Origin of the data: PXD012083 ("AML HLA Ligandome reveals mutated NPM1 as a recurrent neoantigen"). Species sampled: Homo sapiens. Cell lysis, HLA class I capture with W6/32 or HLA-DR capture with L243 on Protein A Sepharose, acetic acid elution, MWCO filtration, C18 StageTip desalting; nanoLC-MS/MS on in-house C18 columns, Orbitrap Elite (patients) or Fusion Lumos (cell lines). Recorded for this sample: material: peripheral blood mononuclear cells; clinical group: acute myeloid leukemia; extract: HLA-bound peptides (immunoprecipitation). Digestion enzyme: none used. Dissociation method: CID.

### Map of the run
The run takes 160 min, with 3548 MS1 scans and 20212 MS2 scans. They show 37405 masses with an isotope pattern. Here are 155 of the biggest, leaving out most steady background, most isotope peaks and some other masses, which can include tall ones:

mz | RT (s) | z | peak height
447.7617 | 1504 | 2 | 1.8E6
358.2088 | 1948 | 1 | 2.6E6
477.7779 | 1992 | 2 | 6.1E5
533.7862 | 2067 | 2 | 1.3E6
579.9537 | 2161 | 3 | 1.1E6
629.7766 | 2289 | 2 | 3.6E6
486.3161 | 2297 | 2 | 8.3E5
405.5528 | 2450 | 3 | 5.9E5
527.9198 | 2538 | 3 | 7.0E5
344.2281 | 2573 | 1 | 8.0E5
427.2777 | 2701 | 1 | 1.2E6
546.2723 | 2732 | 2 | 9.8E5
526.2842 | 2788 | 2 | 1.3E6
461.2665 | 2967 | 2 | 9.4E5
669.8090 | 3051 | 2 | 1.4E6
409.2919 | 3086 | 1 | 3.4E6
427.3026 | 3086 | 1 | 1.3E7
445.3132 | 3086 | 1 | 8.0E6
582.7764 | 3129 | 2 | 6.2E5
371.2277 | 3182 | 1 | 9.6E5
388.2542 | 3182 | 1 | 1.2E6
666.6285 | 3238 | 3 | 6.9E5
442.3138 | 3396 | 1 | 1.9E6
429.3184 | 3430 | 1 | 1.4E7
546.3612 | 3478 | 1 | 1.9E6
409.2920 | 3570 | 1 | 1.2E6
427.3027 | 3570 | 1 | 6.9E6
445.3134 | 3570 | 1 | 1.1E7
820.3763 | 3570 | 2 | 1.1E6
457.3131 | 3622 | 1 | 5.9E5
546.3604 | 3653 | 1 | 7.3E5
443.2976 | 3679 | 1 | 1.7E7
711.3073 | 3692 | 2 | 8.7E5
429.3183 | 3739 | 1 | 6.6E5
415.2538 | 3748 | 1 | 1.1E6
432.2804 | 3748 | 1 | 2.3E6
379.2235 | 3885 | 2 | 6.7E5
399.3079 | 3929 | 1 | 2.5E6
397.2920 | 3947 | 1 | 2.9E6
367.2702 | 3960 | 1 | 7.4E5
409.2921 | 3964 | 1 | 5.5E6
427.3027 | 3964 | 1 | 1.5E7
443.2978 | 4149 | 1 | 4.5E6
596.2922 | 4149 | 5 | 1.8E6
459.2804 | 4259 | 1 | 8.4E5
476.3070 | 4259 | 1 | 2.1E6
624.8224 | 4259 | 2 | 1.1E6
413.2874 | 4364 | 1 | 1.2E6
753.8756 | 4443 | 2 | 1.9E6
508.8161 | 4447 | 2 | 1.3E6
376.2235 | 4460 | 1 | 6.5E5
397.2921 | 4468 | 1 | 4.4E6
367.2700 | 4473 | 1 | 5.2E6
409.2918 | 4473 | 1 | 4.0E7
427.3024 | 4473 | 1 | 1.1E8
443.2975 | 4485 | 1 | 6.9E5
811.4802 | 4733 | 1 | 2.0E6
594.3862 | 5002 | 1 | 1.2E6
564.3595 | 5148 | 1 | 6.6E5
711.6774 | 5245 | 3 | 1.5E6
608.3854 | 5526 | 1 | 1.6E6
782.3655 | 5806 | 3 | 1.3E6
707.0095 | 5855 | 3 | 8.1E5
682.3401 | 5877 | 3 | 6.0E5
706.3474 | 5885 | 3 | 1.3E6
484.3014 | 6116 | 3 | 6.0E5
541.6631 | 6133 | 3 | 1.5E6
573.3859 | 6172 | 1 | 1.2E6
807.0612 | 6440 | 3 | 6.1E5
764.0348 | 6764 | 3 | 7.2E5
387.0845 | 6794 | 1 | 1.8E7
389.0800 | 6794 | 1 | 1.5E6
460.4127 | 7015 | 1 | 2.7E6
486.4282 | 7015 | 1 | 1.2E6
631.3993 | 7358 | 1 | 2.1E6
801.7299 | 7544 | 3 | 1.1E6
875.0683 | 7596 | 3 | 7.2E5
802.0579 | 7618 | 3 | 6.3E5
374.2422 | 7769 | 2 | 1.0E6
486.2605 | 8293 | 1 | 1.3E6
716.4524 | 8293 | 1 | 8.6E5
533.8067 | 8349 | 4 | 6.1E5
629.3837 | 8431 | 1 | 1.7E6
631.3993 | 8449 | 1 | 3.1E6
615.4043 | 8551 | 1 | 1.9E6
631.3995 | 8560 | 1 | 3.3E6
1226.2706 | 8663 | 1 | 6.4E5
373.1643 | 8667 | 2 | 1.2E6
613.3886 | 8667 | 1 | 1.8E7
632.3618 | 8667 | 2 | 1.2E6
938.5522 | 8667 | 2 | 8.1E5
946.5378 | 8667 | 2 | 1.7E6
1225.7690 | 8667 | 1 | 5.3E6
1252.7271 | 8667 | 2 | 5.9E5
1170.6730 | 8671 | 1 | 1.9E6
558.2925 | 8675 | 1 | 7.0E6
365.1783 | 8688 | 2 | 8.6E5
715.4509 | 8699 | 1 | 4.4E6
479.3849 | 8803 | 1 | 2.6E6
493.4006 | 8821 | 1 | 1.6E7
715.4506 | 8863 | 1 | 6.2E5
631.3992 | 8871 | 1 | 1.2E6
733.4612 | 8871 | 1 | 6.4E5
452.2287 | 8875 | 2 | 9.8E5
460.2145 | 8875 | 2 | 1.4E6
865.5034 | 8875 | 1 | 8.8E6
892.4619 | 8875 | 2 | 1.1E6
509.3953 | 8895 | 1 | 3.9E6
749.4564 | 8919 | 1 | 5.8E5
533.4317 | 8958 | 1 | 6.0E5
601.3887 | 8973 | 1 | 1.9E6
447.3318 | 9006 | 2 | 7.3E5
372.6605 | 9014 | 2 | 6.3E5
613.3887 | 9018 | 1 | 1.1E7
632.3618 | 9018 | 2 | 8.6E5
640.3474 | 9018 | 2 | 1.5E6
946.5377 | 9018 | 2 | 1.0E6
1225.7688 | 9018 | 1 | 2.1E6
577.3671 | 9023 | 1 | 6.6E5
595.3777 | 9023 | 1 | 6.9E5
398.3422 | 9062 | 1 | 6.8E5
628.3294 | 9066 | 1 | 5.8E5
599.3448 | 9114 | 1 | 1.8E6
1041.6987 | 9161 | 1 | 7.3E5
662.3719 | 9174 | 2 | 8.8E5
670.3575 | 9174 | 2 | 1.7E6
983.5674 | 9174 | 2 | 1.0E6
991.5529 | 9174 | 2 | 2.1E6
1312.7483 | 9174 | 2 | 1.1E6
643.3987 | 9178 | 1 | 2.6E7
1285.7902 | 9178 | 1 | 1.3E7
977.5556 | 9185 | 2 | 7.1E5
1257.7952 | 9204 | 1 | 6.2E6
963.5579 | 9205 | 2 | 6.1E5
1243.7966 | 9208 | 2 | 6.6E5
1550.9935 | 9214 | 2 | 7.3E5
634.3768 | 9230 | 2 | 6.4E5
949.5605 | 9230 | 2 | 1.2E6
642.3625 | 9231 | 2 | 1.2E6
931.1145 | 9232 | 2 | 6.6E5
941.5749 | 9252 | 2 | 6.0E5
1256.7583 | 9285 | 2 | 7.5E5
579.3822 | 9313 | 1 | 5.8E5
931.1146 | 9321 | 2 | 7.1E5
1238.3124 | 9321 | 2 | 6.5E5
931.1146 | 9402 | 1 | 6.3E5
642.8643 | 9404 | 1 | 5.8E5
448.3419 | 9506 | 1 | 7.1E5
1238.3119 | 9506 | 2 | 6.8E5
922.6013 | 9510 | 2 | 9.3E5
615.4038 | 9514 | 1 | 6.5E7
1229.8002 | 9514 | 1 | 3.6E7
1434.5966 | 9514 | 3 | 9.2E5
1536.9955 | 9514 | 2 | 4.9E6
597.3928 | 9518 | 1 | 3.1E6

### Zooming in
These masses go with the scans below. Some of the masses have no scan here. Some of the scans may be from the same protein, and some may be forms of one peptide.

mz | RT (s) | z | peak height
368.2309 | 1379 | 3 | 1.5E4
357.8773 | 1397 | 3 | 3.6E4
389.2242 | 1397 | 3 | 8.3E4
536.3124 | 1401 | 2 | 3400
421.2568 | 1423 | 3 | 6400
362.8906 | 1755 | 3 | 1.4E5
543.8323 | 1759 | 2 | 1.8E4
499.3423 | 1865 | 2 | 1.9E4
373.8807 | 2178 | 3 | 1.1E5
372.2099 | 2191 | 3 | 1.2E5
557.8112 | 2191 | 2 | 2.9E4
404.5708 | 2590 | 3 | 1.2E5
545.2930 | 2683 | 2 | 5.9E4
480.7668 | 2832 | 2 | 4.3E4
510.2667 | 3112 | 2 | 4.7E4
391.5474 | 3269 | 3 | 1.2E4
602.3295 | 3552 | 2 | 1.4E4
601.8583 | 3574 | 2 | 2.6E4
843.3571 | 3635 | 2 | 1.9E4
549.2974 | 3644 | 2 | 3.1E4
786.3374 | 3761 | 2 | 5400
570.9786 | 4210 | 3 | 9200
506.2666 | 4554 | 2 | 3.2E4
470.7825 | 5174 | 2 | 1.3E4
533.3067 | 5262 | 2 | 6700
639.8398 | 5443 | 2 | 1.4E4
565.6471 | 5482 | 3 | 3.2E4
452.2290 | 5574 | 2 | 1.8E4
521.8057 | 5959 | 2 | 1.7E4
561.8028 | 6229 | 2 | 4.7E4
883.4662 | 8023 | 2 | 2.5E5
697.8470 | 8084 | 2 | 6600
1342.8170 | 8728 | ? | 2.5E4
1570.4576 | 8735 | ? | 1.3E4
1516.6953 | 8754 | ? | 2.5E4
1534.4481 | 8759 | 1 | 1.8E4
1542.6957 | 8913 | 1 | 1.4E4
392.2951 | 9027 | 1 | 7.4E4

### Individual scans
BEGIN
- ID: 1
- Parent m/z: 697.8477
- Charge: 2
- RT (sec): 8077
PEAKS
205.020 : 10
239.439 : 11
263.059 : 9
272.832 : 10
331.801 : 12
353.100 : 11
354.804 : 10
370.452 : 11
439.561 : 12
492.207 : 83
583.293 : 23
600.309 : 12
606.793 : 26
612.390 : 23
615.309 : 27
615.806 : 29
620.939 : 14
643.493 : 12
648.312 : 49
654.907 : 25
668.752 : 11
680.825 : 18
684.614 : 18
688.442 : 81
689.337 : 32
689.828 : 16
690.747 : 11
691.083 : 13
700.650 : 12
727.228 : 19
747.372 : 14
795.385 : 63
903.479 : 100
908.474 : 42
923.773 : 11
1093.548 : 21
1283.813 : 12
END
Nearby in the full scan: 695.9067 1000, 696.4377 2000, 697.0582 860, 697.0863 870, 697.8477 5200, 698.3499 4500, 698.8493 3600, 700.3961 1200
Ions assigned: 492.207: y4, 648.312: y5, 795.385: y6, 908.474: y7, 1093.548: y9, 600.309: b6, 747.372: b7, 903.479: b8, 615.309: b11 2+, 583.293: b6-NH3, 606.793: b11-NH3 2+, 689.337: precursor-NH3 2+, 615.806: b11 2+ isotope
Candidate: GPFGQIFRPDNF
Assignment confidence: 98%
Source protein: Tubulin beta chain (TUBB, P07437) (or a close relative)

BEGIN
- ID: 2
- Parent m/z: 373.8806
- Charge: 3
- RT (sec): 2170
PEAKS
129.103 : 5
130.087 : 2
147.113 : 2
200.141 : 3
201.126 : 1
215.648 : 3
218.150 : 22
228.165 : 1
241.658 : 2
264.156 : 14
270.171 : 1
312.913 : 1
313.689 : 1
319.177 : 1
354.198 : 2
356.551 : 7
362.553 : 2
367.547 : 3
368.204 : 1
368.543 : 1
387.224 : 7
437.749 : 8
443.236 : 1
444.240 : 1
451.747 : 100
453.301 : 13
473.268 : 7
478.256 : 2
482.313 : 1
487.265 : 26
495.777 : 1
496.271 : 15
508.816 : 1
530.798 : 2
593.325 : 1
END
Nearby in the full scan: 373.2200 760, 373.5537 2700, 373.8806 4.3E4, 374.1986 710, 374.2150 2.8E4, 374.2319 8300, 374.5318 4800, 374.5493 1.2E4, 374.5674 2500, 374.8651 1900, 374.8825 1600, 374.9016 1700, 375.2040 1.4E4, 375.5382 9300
Ions assigned: 147.113: y1, 218.150: y2, 593.325: y5, 264.156: b4 2+, 313.689: b5 2+, 387.224: b6 2+, 451.747: b7 2+, 487.265: b8 2+, 129.103: y1-H2O, 130.087: y1-NH3, 200.141: y2-H2O, 201.126: y2-NH3, 443.236: b7-NH3 2+, 478.256: b8-H2O 2+, 368.204: precursor-NH3 3+
Candidate: RVRDVFEAK
Assignment confidence: 99%
Source protein: Inosine-5'-monophosphate dehydrogenase 2 (IMPDH2, P12268)

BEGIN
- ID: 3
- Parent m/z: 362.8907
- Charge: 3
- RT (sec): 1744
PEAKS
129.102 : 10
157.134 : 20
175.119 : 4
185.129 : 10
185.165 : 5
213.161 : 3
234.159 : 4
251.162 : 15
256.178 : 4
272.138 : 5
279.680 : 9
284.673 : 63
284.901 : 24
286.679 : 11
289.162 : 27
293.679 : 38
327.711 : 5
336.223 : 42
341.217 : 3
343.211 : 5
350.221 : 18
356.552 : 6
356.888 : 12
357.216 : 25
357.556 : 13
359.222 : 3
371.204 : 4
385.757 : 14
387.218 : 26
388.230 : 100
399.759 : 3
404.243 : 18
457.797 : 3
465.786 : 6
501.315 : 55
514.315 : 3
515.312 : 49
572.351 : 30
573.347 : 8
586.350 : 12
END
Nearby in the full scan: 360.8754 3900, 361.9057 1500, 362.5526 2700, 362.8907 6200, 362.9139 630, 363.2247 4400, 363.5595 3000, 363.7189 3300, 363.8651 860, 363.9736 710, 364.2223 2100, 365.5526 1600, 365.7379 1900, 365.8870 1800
Ions assigned: 175.119: y1, 289.162: y2, 388.230: y3, 501.315: y4, 251.162: y4 2+, 572.351: y5, 286.679: y5 2+, 465.786: y8 2+, 256.178: b2, 387.218: b3, 515.312: b4, 586.350: b5, 293.679: b5 2+, 350.221: b6 2+, 399.759: b7 2+, 272.138: y2-NH3, 371.204: y3-NH3, 284.673: b5-H2O 2+, 341.217: b6-H2O 2+, 359.222: a3, 356.888: precursor-H2O 3+, 357.216: precursor-NH3 3+, 157.134: int. AL-CO, 185.129: int. AL, 185.165: int. LV-CO, 213.161: int. LV
Candidate: RVMKALVNR
Assignment confidence: 99%
Source protein: FACT complex subunit SSRP1 (SSRP1, Q08945)

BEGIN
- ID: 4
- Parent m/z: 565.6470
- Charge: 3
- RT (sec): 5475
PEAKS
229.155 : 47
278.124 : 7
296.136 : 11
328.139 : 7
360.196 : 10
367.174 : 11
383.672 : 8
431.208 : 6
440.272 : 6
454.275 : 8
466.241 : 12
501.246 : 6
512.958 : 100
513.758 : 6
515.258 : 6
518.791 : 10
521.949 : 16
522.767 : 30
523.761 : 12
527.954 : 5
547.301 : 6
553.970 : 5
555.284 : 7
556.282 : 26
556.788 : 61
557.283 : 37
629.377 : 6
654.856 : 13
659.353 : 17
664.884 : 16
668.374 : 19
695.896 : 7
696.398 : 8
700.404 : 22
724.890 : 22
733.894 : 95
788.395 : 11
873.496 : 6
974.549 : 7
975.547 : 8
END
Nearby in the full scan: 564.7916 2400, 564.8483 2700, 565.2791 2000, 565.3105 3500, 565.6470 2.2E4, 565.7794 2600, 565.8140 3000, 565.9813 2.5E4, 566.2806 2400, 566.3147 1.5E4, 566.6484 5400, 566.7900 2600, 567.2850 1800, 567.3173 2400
Ions assigned: 229.155: y2, 360.196: y3, 659.353: y6, 788.395: y7, 664.884: y12 2+, 700.404: y13 2+, 512.958: y14 3+, 296.136: b3, 367.174: b4, 466.241: b5, 454.275: b9 2+, 518.791: b10 2+, 547.301: b11 2+, 668.374: b13 2+, 733.894: b14 2+, 278.124: b3-H2O, 724.890: b14-H2O 2+, 431.208: int. GNKM
Candidate: SAHAVKISIEGNKMPL
Assignment confidence: 99%
Source protein: Protein IWS1 homolog (IWS1, Q96ST2)

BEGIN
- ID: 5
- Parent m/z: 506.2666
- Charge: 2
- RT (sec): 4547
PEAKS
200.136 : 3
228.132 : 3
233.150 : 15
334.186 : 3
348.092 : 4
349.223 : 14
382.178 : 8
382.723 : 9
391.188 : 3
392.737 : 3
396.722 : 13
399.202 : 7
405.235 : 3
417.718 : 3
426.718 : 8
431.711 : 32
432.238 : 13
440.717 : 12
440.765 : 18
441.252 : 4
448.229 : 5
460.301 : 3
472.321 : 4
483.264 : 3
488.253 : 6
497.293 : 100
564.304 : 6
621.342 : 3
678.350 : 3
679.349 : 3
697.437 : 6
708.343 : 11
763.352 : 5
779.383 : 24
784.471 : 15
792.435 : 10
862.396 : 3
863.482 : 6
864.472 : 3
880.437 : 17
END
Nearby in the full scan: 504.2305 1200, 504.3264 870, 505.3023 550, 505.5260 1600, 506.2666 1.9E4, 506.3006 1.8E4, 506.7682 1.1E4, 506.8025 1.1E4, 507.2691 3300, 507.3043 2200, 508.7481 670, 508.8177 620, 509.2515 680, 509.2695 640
Ions assigned: 233.150: y2, 564.304: y5, 678.350: y6, 334.186: b3, 448.229: b4, 708.343: b6, 779.383: b7, 880.437: b8, 440.717: b8 2+, 399.202: y7-H2O 2+, 431.711: b8-H2O 2+
Candidate: VPHNPYATL
Assignment confidence: 99%
Source protein: FERM domain-containing protein 4B (FRMD4B, Q9Y2L6)

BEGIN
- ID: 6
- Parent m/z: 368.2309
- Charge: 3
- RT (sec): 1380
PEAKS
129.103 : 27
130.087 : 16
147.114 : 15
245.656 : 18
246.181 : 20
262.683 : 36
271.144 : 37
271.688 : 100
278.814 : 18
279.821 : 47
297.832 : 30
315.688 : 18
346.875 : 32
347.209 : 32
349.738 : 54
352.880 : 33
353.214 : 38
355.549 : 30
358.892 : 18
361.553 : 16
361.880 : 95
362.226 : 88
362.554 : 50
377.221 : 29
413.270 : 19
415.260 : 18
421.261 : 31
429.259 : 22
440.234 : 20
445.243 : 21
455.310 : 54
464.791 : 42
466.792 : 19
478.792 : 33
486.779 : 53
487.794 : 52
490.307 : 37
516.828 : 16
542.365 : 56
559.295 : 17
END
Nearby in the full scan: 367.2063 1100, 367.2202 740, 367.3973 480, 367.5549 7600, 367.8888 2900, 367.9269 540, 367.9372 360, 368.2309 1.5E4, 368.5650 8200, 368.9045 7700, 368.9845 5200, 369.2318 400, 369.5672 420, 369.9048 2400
Ions assigned: 147.114: y1, 246.181: y2, 377.221: y3, 490.307: y4, 245.656: y4 2+, 466.792: y8 2+, 455.310: b4, 429.259: b8 2+, 478.792: b9 2+, 129.103: y1-H2O, 130.087: y1-NH3, 315.688: y6-H2O 2+, 362.226: precursor-H2O 3+, 362.554: precursor-NH3 3+
Candidate: AVRKSAIMVK
Assignment confidence: 99%
Source protein: Peroxisomal acyl-coenzyme A oxidase 1 (ACOX1, Q15067)

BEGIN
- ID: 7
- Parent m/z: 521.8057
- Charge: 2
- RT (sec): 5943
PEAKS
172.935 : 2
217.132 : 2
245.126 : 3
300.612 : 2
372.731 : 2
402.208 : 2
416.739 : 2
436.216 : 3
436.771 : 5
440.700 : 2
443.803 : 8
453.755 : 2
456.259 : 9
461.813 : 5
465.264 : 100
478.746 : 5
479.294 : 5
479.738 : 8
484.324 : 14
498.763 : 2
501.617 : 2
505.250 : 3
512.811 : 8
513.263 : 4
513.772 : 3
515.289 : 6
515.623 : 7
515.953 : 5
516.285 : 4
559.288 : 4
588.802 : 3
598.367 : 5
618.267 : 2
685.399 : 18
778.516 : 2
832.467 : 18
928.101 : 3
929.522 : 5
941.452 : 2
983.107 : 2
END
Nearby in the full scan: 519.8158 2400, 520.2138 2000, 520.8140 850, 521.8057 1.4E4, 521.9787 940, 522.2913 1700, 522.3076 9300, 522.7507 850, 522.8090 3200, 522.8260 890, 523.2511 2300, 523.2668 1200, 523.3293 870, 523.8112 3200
Ions assigned: 484.324: y4, 598.367: y5, 685.399: y6, 832.467: y7, 416.739: y7 2+, 929.522: y8, 465.264: y8 2+, 559.288: b5, 456.259: b8 2+, 217.132: int. PF-CO, 245.126: int. PF
Candidate: IPFSNPRVL
Assignment confidence: 99%
Source protein: NACHT, LRR and PYD domains-containing protein 2 (NLRP2, Q9NX02)

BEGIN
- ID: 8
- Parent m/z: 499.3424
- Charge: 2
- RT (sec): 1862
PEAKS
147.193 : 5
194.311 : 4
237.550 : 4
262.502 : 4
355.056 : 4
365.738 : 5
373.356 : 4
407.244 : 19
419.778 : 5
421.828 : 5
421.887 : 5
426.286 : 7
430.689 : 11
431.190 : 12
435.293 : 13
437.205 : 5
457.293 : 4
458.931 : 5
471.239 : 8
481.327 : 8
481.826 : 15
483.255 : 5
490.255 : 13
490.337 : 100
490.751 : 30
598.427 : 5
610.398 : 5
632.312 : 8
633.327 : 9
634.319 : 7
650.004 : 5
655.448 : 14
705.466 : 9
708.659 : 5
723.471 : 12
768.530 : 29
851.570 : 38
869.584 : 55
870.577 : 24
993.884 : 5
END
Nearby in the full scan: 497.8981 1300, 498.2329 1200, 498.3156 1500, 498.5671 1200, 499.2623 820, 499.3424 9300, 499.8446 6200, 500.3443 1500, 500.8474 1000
Ions assigned: 598.427: y5, 655.448: y6, 768.530: y7, 869.584: y8, 435.293: y8 2+, 610.398: b6, 723.471: b7, 851.570: b8, 426.286: b8 2+, 705.466: b7-H2O, 490.337: precursor-H2O 2+
Candidate: KTLGPILKK
Assignment confidence: 99%
Source protein: Interferon-related developmental regulator 1 (IFRD1, O00458)

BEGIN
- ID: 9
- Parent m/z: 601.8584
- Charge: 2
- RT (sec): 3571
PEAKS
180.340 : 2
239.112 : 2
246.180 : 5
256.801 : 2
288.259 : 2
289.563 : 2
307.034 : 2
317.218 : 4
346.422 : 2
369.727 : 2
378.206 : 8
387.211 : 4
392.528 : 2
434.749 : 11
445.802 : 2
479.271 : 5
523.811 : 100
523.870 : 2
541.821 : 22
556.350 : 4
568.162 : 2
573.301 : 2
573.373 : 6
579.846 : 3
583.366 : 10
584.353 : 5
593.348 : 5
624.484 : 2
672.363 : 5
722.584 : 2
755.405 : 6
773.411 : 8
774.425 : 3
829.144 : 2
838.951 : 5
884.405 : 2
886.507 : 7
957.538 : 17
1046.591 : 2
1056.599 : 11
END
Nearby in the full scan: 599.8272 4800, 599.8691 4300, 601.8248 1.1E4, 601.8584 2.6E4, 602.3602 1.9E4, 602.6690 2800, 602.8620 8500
Ions assigned: 246.180: y2, 317.218: y3, 1046.591: y10, 523.811: y10 2+, 573.301: b5, 672.363: b6, 773.411: b7, 387.211: b7 2+, 886.507: b8, 957.538: b9, 479.271: b9 2+, 1056.599: b10, 755.405: b7-H2O, 378.206: b7-H2O 2+, 434.749: b8-H2O 2+, 593.348: precursor-NH3 2+
Candidate: RVSTEVTLAVK
Assignment confidence: 99%
Source protein: Phosphatidylinositol-3-phosphatase SAC1 (SACM1L, Q9NTJ5)

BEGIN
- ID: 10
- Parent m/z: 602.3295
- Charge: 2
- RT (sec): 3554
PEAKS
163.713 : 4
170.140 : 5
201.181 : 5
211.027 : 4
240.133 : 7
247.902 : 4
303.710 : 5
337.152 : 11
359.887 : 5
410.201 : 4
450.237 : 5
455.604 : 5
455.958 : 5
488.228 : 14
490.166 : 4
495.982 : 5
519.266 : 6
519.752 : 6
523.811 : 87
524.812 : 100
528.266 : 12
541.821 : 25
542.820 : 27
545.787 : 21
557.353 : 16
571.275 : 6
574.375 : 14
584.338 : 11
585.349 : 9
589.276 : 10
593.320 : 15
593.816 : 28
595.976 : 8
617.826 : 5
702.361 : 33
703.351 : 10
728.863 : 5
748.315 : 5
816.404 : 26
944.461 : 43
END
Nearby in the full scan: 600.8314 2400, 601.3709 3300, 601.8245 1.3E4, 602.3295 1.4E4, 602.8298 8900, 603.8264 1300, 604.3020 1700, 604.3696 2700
Ions assigned: 488.228: b4, 589.276: b5, 702.361: b6, 816.404: b7, 944.461: b8, 528.266: b9-NH3 2+, 593.320: precursor-H2O 2+, 593.816: precursor-NH3 2+
Candidate: RMAETLNQKL
Assignment confidence: 98%
Source protein: Cadherin-like protein 26 (CDH26, Q8IXH8)

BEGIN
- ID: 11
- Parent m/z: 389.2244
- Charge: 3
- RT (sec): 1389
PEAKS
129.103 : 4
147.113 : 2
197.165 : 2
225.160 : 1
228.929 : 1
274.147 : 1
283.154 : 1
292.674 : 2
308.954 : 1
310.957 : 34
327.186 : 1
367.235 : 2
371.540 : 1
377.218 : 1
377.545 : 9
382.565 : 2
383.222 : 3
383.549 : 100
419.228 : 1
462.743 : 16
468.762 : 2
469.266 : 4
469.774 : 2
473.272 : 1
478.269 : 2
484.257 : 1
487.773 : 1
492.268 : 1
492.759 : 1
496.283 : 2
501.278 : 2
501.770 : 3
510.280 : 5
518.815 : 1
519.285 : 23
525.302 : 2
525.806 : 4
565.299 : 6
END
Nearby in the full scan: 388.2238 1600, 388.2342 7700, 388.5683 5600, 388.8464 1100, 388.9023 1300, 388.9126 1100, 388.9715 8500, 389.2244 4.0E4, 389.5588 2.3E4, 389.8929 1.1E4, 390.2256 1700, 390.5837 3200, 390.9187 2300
Ions assigned: 147.113: y1, 478.269: y4, 565.299: y5, 283.154: y5 2+, 419.228: y8 2+, 462.743: y9 2+, 519.285: y10 2+, 473.272: b5, 510.280: b10 2+, 129.103: y1-H2O, 274.147: y5-H2O 2+, 225.160: b2-NH3, 292.674: b6-NH3 2+, 501.278: b10-H2O 2+, 501.770: b10-NH3 2+, 383.222: precursor-H2O 3+, 383.549: precursor-NH3 3+
Candidate: KISSGKSSPFK
Assignment confidence: 99%
Source protein: Caveolae-associated protein 2 (CAVIN2, O95810)

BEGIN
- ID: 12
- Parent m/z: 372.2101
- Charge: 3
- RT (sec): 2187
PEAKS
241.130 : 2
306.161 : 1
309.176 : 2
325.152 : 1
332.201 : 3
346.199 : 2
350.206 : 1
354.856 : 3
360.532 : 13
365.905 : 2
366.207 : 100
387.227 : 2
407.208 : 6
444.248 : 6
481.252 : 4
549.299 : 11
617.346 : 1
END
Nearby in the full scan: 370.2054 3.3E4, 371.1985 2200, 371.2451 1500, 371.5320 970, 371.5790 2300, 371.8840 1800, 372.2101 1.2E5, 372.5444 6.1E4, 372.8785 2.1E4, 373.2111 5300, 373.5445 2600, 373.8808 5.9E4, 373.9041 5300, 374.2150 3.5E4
Ions assigned: 306.161: y2, 407.208: y3, 617.346: y5, 309.176: y5 2+, 387.227: y6 2+, 444.248: y7 2+, 325.152: b3-NH3, 481.252: b4-NH3, 241.130: b4-NH3 2+, 346.199: b6-NH3 2+, 366.207: precursor-H2O 3+
Candidate: QVNRPLTMR
Assignment confidence: 99%
Source protein: Erythroid transcription factor (GATA1, P15976)

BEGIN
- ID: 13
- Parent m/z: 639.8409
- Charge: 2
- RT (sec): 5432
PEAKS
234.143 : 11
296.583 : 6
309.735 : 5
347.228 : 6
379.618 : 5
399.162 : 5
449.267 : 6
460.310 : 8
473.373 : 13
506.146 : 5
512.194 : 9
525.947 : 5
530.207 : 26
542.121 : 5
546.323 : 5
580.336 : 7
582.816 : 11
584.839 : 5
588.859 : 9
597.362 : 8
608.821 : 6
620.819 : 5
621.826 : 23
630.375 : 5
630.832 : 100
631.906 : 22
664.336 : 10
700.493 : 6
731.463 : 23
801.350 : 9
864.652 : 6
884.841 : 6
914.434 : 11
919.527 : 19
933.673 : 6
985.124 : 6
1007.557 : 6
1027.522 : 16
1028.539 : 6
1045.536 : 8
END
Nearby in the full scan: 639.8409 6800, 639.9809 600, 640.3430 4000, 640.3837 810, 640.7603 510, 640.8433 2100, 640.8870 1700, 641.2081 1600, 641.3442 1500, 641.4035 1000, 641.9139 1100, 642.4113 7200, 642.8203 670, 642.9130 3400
Ions assigned: 234.143: y2, 347.228: y3, 460.310: y4, 731.463: y7, 919.527: y9, 582.816: y12 2+, 1045.536: b12, 399.162: b6-H2O, 530.207: b7-H2O, 801.350: b10-H2O, 914.434: b11-H2O, 1027.522: b12-H2O, 630.832: precursor-H2O 2+
Candidate: GGTGSGMGTLLISK
Assignment confidence: 90%
Source protein: Tubulin beta chain (TUBB, P07437) (or a close relative)

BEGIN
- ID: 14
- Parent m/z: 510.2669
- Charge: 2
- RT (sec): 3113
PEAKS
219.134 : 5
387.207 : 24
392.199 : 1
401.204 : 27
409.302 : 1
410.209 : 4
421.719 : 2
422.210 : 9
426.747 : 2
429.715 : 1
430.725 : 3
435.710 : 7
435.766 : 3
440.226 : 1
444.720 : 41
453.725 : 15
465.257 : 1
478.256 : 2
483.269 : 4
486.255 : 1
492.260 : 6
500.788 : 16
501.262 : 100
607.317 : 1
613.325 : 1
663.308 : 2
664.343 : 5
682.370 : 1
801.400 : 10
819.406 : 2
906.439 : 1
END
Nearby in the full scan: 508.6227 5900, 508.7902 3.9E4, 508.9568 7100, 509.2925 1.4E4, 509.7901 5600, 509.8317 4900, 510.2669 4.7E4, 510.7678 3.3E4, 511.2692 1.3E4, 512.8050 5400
Ions assigned: 219.134: y2, 663.308: y6, 819.406: y7, 410.209: y7 2+, 607.317: b5, 664.343: b6, 801.400: b7, 401.204: b7 2+, 444.720: b8 2+, 392.199: b7-H2O 2+, 435.710: b8-H2O 2+, 501.262: precursor-H2O 2+
Candidate: SIRYSGHSL
Assignment confidence: 95%
Source protein: Platelet glycoprotein Ib alpha chain (GP1BA, P07359)

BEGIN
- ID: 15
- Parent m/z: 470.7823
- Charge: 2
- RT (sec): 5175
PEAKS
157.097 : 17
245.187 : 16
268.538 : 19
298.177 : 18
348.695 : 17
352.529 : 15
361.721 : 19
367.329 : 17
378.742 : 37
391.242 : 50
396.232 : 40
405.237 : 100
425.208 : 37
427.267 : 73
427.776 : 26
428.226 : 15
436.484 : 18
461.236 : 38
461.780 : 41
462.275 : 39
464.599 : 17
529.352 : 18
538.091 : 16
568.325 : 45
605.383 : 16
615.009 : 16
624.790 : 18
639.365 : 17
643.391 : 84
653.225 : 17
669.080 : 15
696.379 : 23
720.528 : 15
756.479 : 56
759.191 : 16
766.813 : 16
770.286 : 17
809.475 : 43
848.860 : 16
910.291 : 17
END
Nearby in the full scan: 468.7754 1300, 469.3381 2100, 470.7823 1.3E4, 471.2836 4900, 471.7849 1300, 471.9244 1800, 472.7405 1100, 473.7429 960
Ions assigned: 245.187: y2, 529.352: y5, 643.391: y6, 756.479: y7, 378.742: y7 2+, 427.267: y8 2+, 298.177: b3, 568.325: b5, 639.365: b6, 696.379: b7, 348.695: b7 2+, 809.475: b8, 405.237: b8 2+, 396.232: b8-H2O 2+, 157.097: a2, 461.780: precursor-H2O 2+, 462.275: precursor-NH3 2+
Candidate: SPLNRAGLL
Assignment confidence: 99%
Source protein: Ribosomal RNA small subunit methyltransferase NEP1 (EMG1, Q92979)

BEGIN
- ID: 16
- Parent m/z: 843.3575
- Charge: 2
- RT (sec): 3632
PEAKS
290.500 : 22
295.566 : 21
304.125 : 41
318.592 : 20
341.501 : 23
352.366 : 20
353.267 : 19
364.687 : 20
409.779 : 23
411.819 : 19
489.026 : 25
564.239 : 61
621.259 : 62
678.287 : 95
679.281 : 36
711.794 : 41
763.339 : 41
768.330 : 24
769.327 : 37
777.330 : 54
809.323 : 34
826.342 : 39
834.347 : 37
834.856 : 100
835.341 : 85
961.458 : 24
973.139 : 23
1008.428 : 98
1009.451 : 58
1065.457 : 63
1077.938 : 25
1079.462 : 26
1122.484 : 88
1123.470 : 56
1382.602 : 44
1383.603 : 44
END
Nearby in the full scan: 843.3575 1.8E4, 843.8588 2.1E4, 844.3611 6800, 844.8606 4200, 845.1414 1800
Ions assigned: 304.125: y4, 564.239: y6, 621.259: y7, 678.287: y8, 809.323: y9, 1079.462: y11, 763.339: b8, 1008.428: b10, 1065.457: b11, 1122.484: b12, 1382.602: b14, 777.330: b17 2+, 711.794: b15-NH3 2+, 768.330: b17-H2O 2+, 834.347: precursor-H2O 2+, 834.856: precursor-NH3 2+, 1383.603: b14 isotope
Candidate: SGNFGGSRNMGGPYGGGN
Assignment confidence: 90%
Source protein: Heterogeneous nuclear ribonucleoproteins A2/B1 (HNRNPA2B1, P22626)

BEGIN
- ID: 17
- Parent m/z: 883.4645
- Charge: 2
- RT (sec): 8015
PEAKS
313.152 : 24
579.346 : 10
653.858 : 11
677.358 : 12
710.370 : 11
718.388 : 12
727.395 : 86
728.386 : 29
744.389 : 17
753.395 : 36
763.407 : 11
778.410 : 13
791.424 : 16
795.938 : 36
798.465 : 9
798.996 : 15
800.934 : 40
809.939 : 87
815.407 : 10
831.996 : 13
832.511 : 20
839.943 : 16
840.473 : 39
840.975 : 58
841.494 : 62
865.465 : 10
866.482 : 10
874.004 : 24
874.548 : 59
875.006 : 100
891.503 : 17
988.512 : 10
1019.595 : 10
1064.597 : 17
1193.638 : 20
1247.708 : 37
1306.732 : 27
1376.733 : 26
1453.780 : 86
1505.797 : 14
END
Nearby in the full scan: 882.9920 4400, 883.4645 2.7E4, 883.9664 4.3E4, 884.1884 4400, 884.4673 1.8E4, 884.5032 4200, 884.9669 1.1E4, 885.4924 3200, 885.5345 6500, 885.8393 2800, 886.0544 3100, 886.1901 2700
Ions assigned: 988.512: y8, 1453.780: y13, 727.395: y13 2+, 791.424: y15 2+, 839.943: y16 2+, 313.152: b4, 677.358: b8, 778.410: b9, 891.503: b10, 1019.595: b11, 1247.708: b13, 1376.733: b14, 1505.797: b15, 753.395: b15 2+, 809.939: b16 2+, 718.388: y13-H2O 2+, 744.389: b15-H2O 2+, 800.934: b16-H2O 2+, 579.346: int. PGPLTL
Candidate: SPGAPGPLTLKEVEELE
Assignment confidence: 99%
Source protein: Zyxin (ZYX, Q15942)

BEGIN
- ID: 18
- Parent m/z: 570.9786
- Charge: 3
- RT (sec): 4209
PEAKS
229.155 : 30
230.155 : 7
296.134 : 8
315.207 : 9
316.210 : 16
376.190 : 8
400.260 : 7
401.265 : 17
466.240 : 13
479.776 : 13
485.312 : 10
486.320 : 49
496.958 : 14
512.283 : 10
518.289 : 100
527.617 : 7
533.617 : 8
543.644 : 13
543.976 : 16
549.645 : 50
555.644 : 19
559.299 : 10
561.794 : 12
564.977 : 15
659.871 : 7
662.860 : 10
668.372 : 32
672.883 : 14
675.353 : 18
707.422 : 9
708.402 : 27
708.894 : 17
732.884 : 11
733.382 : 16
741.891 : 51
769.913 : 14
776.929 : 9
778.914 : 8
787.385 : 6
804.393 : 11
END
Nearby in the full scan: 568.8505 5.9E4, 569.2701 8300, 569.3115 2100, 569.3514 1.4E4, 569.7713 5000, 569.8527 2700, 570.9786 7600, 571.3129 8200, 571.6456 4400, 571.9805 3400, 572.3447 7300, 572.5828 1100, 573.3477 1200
Compared with scan 4, this peptide measures about 15.99 Da heavier. Shared peaks include that scan's b3, b5, b13 2+ and y2. Shifted by that mass, divided by the ion's charge: that scan's b14 2+ to 741.891, y3 to 376.190, y6 to 675.353, y7 to 804.393, y12 2+ to 672.883.
Ions assigned: 229.155: y2, 376.190: y3, 675.353: y6, 804.393: y7, 559.299: y10 2+, 672.883: y12 2+, 708.402: y13 2+, 776.929: y14 2+, 518.289: y14 3+, 296.134: b3, 466.240: b5, 707.422: b7, 668.372: b13 2+, 741.891: b14 2+, 732.884: b14-H2O 2+, 733.382: b14-NH3 2+, 549.645: precursor-CH4SO 3+, 564.977: precursor-H2O 3+
Candidate: SAHAVKISIEGNKM(ox)PL
Assignment confidence: 99%
Source protein: Protein IWS1 homolog (IWS1, Q96ST2)

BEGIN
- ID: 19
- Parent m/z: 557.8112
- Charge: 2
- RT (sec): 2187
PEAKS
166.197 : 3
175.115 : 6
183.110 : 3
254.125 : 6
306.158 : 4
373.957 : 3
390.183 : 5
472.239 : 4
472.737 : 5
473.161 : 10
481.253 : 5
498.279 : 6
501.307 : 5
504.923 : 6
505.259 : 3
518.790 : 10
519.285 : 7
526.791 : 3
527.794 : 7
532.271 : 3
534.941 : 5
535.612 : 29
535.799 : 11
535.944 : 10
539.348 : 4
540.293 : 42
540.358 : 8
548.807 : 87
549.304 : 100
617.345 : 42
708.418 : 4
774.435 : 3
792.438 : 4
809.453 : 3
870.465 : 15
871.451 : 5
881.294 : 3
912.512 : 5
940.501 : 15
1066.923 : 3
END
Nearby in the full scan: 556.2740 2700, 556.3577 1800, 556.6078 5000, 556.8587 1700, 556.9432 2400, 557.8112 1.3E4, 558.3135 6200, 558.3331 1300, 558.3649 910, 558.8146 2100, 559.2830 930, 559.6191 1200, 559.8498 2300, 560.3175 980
Ions assigned: 306.158: y2, 617.345: y5, 498.279: b4, 708.418: b6, 809.453: b7, 940.501: b8, 390.183: y3-NH3, 870.465: y7-NH3, 481.253: b4-NH3, 792.438: b7-NH3, 912.512: a8, 548.807: precursor-H2O 2+, 549.304: precursor-NH3 2+
Candidate: QVNRPLTMR
Assignment confidence: 95%
Source protein: Erythroid transcription factor (GATA1, P15976)

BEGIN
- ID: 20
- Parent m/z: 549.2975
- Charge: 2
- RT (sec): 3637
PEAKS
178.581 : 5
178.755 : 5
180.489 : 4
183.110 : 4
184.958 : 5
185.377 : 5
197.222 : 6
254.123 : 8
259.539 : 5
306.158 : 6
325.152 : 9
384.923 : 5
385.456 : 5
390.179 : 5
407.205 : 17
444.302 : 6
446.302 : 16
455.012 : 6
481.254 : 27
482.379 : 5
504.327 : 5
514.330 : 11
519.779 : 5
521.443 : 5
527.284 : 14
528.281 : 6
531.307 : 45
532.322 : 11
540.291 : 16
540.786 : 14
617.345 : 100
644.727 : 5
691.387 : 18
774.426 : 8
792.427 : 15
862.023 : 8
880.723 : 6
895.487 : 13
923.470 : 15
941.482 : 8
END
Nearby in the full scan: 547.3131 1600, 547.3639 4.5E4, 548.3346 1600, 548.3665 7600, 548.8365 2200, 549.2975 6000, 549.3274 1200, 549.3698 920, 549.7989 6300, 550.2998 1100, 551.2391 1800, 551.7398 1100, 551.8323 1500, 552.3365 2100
Relative to scan 19, the neutral mass is about 17.03 Da lighter. Shared peaks include that scan's y2 and y5. Moved by the same mass: that scan's b4 to 481.254, b6 to 691.387, b7 to 792.427, b8 to 923.470.
Ions assigned: 306.158: y2, 407.205: y3, 617.345: y5, 325.152: b3, 481.254: b4, 691.387: b6, 792.427: b7, 923.470: b8, 390.179: y3-NH3, 774.426: b7-H2O, 183.110: a2, 540.291: precursor-H2O 2+, 540.786: precursor-NH3 2+
Candidate: (pyro)-QVNRPLTMR
Assignment confidence: 99%
Source protein: Erythroid transcription factor (GATA1, P15976)

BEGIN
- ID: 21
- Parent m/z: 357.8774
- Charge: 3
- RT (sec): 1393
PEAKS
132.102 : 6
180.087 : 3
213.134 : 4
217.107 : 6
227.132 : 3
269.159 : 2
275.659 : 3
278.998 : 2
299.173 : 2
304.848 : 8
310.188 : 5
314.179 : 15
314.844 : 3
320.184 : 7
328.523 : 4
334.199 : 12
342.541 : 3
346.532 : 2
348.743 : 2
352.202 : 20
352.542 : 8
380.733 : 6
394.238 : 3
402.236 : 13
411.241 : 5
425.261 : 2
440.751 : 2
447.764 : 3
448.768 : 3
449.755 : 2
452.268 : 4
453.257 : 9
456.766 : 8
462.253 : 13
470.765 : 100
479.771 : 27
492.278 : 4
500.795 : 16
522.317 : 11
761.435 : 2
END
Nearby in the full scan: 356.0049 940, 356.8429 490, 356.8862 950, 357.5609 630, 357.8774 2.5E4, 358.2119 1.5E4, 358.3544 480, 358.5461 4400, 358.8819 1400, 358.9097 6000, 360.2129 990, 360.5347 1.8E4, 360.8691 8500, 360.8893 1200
Ions assigned: 132.102: y1, 269.159: y2, 425.261: y3, 213.134: y3 2+, 522.317: y4, 310.188: y5 2+, 452.268: y7 2+, 500.795: y8 2+, 334.199: y8 3+, 453.257: b4, 227.132: b4 2+, 275.659: b5 2+, 402.236: b7 2+, 470.765: b8 2+, 492.278: y8-NH3 2+, 462.253: b8-NH3 2+, 352.202: precursor-NH3 3+
Candidate: APRQPPRHL
Assignment confidence: 99%
Source protein: Protein NYNRIN (NYNRIN, Q9P2P1)

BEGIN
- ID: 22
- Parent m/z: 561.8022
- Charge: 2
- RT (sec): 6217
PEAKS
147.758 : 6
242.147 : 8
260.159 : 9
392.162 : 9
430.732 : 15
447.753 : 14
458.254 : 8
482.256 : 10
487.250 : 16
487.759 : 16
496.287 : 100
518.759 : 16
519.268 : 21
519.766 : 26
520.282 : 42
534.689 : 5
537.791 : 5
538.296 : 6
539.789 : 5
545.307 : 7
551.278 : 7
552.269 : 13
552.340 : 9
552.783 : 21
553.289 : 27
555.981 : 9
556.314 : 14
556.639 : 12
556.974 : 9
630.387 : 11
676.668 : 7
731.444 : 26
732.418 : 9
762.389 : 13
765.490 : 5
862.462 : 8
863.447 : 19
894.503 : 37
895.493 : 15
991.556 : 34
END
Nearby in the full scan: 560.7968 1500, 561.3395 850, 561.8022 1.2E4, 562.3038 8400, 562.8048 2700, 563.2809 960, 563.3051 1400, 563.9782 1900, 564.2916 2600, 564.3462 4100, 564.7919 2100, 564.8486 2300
Ions assigned: 260.159: y2, 630.387: y5, 731.444: y6, 894.503: y7, 447.753: y7 2+, 991.556: y8, 496.287: y8 2+, 392.162: b3, 762.389: b6, 863.447: b7, 242.147: y2-H2O, 487.250: b8-H2O 2+, 553.289: precursor-NH3 2+
Candidate: MPYTRLTQL
Assignment confidence: 99%
Source protein: Platelet glycoprotein Ib alpha chain (GP1BA, P07359)

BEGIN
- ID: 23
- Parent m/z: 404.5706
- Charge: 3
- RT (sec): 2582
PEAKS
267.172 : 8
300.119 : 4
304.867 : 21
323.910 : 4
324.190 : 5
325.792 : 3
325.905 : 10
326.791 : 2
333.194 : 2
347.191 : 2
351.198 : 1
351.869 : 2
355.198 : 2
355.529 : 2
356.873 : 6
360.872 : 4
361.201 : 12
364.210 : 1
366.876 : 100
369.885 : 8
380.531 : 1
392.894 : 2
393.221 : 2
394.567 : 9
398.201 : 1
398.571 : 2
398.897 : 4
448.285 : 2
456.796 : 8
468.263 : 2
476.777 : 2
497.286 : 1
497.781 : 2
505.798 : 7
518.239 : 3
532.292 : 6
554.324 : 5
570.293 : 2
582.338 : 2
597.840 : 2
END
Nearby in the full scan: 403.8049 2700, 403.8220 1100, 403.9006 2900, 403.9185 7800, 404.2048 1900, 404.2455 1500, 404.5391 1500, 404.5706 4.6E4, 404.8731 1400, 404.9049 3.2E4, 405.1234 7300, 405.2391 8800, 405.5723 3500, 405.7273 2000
Ions assigned: 456.796: y7 2+, 304.867: y7 3+, 300.119: b3, 476.777: b8 2+, 448.285: y7-NH3 2+, 505.798: y8-NH3 2+, 554.324: y9-NH3 2+, 468.263: b8-NH3 2+, 532.292: b9-NH3 2+, 398.571: precursor-H2O 3+, 398.897: precursor-NH3 3+
Candidate: SPDRARRLQL
Assignment confidence: 60%
Alternative assignments: other, 40%
Source protein: Ensconsin (MAP7, Q14244), if the peptide is right

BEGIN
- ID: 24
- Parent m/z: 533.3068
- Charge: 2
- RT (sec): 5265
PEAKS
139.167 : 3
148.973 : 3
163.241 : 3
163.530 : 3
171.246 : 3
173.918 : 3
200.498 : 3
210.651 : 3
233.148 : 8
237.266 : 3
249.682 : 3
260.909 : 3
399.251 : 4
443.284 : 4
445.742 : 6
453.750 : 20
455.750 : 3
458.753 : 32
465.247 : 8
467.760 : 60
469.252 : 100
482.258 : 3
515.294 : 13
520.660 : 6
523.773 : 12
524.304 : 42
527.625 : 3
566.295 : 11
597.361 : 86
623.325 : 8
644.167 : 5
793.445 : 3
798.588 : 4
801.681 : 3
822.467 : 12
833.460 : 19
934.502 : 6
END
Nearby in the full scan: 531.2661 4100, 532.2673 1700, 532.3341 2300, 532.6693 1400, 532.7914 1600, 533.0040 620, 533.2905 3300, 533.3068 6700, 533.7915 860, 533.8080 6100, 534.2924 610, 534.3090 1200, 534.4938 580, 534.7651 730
Ions assigned: 233.148: y2, 443.284: y4, 597.361: y6, 822.467: y9, 469.252: b5, 566.295: b6, 623.325: b7, 833.460: b9, 934.502: b10, 467.760: b10 2+, 458.753: b10-H2O 2+, 524.304: precursor-H2O 2+
Candidate: RSPGAPGPLTL
Assignment confidence: 99%
Source protein: Zyxin (ZYX, Q15942)

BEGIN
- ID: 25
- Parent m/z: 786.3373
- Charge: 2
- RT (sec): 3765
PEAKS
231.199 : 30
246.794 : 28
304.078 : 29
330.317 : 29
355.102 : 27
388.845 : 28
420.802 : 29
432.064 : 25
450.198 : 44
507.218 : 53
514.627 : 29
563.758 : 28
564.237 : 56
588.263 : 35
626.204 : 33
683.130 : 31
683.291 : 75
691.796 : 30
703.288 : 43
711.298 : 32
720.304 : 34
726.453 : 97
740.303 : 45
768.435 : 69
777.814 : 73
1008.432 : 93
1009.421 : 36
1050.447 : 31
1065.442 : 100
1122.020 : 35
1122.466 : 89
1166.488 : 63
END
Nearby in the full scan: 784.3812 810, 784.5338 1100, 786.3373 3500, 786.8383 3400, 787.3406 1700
Relative to scan 16, this peptide measures about 114.04 Da lighter. Recurring here: scan 16's b10, b11 and b12. Shifted by that mass, divided by the ion's charge: scan 16's b17 2+ to 720.304 (b15 2+ here), y6 to 450.198 (y5 here), y7 to 507.218 (y6 here), y8 to 564.237 (y7 here).
Ions assigned: 450.198: y5, 507.218: y6, 564.237: y7, 1166.488: y13, 1008.432: b10, 1065.442: b11, 1122.466: b12, 691.796: b14 2+, 720.304: b15 2+, 683.291: b14-NH3 2+, 711.298: b15-H2O 2+, 740.303: b16-NH3 2+, 777.814: precursor-NH3 2+
Candidate: SGNFGGSRNMGGPYGGG
Assignment confidence: 90%
Source protein: Heterogeneous nuclear ribonucleoproteins A2/B1 (HNRNPA2B1, P22626)

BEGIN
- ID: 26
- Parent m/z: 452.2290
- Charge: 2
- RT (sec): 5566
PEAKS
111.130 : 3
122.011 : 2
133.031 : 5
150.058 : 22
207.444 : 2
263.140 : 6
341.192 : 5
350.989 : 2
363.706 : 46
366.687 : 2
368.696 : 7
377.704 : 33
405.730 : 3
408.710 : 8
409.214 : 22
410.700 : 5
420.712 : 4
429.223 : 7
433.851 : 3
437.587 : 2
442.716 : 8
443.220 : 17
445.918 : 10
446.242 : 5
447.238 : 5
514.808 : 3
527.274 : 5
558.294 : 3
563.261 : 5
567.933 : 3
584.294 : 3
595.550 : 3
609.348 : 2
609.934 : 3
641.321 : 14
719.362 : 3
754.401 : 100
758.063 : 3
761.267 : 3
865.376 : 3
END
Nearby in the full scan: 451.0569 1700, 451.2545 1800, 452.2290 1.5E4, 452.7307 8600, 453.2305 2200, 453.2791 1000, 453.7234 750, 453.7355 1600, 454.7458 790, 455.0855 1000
Ions assigned: 150.058: y1, 263.140: y2, 563.261: y5, 719.362: y6, 408.710: y7 2+, 341.192: b3, 527.274: b4, 584.294: b5, 641.321: b6, 754.401: b7, 377.704: b7 2+, 368.696: b7-H2O 2+, 443.220: precursor-H2O 2+
Candidate: SPRWGGIM
Assignment confidence: 99%
Source protein: GPI-anchor transamidase component PIGS (PIGS, Q96S52)

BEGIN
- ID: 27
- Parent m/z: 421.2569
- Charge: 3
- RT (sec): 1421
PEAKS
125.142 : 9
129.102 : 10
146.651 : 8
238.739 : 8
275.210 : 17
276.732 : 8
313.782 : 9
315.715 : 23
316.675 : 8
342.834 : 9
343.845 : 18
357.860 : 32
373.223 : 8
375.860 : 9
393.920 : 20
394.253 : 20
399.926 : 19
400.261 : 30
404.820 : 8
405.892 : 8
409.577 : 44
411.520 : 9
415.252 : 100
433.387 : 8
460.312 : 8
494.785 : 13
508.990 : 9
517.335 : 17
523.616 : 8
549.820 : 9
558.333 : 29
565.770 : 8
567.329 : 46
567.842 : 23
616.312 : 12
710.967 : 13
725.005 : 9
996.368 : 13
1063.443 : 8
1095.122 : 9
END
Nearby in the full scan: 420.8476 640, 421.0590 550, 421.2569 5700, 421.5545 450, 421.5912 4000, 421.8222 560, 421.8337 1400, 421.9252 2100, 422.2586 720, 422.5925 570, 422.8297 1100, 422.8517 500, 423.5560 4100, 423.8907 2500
Ions assigned: 275.210: y2, 517.335: y4, 315.715: y5 2+, 567.329: y9 2+, 316.675: b5 2+, 373.223: b6 2+, 558.333: b9 2+, 129.102: y1-H2O, 549.820: b9-NH3 2+, 399.926: precursor-CH4SO 3+, 415.252: precursor-H2O 3+
Candidate: KIM(ox)KDILEKK
Assignment confidence: 99%
Source protein: Heat shock protein HSP 90-alpha (HSP90AA1, P07900)

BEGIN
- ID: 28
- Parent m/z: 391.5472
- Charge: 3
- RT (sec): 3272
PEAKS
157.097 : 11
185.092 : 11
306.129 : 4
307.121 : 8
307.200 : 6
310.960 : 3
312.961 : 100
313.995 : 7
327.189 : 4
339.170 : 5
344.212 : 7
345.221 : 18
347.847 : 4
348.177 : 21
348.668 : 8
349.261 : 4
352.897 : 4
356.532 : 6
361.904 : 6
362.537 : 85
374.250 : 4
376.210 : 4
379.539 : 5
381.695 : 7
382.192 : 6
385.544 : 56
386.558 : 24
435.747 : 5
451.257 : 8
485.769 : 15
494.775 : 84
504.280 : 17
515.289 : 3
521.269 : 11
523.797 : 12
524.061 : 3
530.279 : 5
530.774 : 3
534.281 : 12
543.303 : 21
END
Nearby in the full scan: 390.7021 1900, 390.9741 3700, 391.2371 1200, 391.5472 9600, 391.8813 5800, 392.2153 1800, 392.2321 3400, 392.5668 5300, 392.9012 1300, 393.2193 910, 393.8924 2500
Ions assigned: 344.212: y6 2+, 451.257: y8 2+, 494.775: y9 2+, 543.303: y10 2+, 362.537: y10 3+, 185.092: b2, 521.269: b10 2+, 485.769: y9-H2O 2+, 157.097: a2, 385.544: precursor-H2O 3+
Candidate: SPSVDKARAEL
Assignment confidence: 98%
Source protein: Lysine-specific demethylase 5D (KDM5D, Q9BY66)

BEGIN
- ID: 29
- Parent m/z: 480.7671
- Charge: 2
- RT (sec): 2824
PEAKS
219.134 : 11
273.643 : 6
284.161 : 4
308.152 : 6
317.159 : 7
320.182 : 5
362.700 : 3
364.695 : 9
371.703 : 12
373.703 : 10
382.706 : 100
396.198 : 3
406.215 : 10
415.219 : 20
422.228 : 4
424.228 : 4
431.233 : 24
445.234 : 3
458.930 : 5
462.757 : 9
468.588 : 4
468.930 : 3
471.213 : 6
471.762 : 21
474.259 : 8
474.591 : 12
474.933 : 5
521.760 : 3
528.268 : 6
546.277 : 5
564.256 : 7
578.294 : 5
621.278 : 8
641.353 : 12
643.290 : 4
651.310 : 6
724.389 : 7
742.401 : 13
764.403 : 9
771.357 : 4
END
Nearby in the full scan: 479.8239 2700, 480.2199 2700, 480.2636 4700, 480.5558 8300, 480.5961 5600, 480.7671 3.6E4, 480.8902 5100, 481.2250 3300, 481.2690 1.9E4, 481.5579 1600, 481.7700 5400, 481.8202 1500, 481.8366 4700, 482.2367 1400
Ions assigned: 219.134: y2, 320.182: y3, 764.403: y7, 382.706: y7 2+, 431.233: y8 2+, 528.268: b5, 641.353: b6, 742.401: b7, 371.703: b7 2+, 415.219: b8 2+, 373.703: y7-H2O 2+, 422.228: y8-H2O 2+, 724.389: b7-H2O, 362.700: b7-H2O 2+, 406.215: b8-H2O 2+, 471.762: precursor-H2O 2+, 445.234: int. HGHI
Candidate: VPHGHITSL
Assignment confidence: 99%
Source protein: N-alpha-acetyltransferase 10 (NAA10, P41227) (or a close relative)

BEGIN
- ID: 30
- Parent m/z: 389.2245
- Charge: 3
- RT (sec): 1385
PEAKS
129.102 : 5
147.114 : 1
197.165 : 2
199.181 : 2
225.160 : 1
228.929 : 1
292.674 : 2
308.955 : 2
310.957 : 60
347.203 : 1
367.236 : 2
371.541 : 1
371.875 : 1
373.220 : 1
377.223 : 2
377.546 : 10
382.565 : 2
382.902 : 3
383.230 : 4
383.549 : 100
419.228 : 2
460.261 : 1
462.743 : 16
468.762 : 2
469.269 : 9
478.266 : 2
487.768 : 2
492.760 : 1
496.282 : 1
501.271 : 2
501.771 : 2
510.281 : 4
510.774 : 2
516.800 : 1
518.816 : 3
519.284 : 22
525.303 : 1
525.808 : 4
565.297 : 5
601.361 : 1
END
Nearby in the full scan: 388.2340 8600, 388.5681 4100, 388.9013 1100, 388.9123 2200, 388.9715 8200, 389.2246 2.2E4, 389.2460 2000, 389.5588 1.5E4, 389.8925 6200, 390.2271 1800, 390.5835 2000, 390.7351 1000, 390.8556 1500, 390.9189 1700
The same precursor as scan 11 and at about the same time. Recurring here: scan 11's b10 2+, y1, y4, y5, y8 2+, y9 2+ and y10 2+.
Ions assigned: 147.114: y1, 478.266: y4, 565.297: y5, 347.203: y6 2+, 419.228: y8 2+, 462.743: y9 2+, 519.284: y10 2+, 601.361: b6, 510.281: b10 2+, 129.102: y1-H2O, 460.261: y4-H2O, 510.774: y10-NH3 2+, 225.160: b2-NH3, 292.674: b6-NH3 2+, 501.271: b10-H2O 2+, 501.771: b10-NH3 2+, 383.549: precursor-NH3 3+
Candidate: KISSGKSSPFK
Assignment confidence: 99%
Source protein: Caveolae-associated protein 2 (CAVIN2, O95810)

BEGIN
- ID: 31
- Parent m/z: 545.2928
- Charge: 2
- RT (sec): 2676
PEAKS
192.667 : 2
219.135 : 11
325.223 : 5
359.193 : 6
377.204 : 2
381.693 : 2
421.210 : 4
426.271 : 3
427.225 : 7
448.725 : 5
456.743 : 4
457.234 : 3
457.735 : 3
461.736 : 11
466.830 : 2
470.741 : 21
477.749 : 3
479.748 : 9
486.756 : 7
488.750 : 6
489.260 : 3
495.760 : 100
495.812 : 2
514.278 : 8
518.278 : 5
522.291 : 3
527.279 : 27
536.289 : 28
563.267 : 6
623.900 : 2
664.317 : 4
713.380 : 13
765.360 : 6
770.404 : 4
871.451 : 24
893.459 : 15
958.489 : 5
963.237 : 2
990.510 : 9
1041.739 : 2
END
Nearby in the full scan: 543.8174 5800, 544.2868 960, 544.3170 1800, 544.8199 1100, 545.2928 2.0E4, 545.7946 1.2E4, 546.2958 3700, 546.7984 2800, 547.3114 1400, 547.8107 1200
Ions assigned: 219.135: y2, 377.204: y4, 563.267: y6, 664.317: y7, 765.360: y8, 893.459: y9, 990.510: y10, 495.760: y10 2+, 325.223: b3, 426.271: b4, 713.380: b7, 770.404: b8, 871.451: b9, 958.489: b10, 479.748: b10 2+, 359.193: y4-H2O, 486.756: y10-H2O 2+, 427.225: b9-H2O 2+, 470.741: b10-H2O 2+, 536.289: precursor-H2O 2+
Candidate: VPKTTGEGTSL
Assignment confidence: 99%
Source protein: DNA replication licensing factor MCM6 (MCM6, Q14566)

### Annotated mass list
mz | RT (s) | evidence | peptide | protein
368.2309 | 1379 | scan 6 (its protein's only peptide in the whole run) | AVRKSAIMVK | ACOX1 (rests on one peptide)
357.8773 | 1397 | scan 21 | APRQPPRHL | NYNRIN
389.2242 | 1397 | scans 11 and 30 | KISSGKSSPFK | CAVIN2
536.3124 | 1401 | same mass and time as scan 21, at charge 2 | APRQPPRHL | NYNRIN
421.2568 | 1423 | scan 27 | KIM(ox)KDILEKK | HSP90AA1
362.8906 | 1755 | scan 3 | RVMKALVNR | SSRP1
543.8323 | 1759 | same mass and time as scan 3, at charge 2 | RVMKALVNR | SSRP1
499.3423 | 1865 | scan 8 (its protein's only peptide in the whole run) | KTLGPILKK | IFRD1 (rests on one peptide)
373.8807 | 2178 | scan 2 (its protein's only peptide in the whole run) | RVRDVFEAK | IMPDH2 (rests on one peptide)
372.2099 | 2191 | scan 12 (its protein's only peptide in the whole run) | QVNRPLTMR | GATA1 (rests on one peptide)
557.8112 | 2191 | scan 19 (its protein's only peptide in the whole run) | QVNRPLTMR | GATA1 (rests on one peptide)
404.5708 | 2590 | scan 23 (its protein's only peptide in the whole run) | SPDRARRLQL (uncertain) | MAP7, if the peptide is right (rests on one peptide)
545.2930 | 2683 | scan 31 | VPKTTGEGTSL | MCM6
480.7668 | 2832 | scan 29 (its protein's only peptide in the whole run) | VPHGHITSL | NAA10 (or a close relative) (rests on one peptide)
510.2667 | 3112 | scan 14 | SIRYSGHSL | GP1BA
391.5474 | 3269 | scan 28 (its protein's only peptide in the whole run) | SPSVDKARAEL | KDM5D (rests on one peptide)
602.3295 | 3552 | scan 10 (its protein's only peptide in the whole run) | RMAETLNQKL | CDH26 (rests on one peptide)
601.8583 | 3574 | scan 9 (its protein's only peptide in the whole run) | RVSTEVTLAVK | SACM1L (rests on one peptide)
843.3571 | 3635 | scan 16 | SGNFGGSRNMGGPYGGGN | HNRNPA2B1
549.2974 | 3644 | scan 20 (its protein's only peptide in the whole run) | (pyro)-QVNRPLTMR | GATA1 (rests on one peptide)
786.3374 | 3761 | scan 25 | SGNFGGSRNMGGPYGGG | HNRNPA2B1
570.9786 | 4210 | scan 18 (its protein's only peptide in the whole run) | SAHAVKISIEGNKM(ox)PL | IWS1 (rests on one peptide)
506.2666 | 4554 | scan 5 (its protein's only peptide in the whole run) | VPHNPYATL | FRMD4B (rests on one peptide)
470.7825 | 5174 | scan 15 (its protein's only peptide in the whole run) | SPLNRAGLL | EMG1 (rests on one peptide)
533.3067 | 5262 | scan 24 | RSPGAPGPLTL | ZYX
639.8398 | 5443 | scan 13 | GGTGSGMGTLLISK | TUBB (or a close relative)
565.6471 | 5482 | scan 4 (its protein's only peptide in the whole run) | SAHAVKISIEGNKMPL | IWS1 (rests on one peptide)
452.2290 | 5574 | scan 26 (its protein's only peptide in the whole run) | SPRWGGIM | PIGS (rests on one peptide)
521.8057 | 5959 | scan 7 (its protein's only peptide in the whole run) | IPFSNPRVL | NLRP2 (rests on one peptide)
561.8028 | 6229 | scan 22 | MPYTRLTQL | GP1BA
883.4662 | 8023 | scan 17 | SPGAPGPLTLKEVEELE | ZYX
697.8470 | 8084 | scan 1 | GPFGQIFRPDNF | TUBB (or a close relative)
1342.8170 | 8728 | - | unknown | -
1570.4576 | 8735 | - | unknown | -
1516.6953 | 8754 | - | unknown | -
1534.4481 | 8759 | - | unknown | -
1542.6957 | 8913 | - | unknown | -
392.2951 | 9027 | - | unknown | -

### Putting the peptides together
- Scans 1 and 13: 2 peptides of Tubulin beta chain (TUBB, P07437). These scans cover residues 79-90 and 141-154 of its 444 residues. Each could also come from a close relative.
- Scans 14 and 22: 2 peptides of Platelet glycoprotein Ib alpha chain (GP1BA, P07359). These scans cover residues 68-76 and 644-652 of its 652 residues.
- Scans 16 and 25: 2 peptides of Heterogeneous nuclear ribonucleoproteins A2/B1 (HNRNPA2B1, P22626). These scans cover residues 318-335 of its 353 residues.
- Scans 17 and 24: 2 peptides of Zyxin (ZYX, Q15942). These scans cover residues 343-360 of its 572 residues.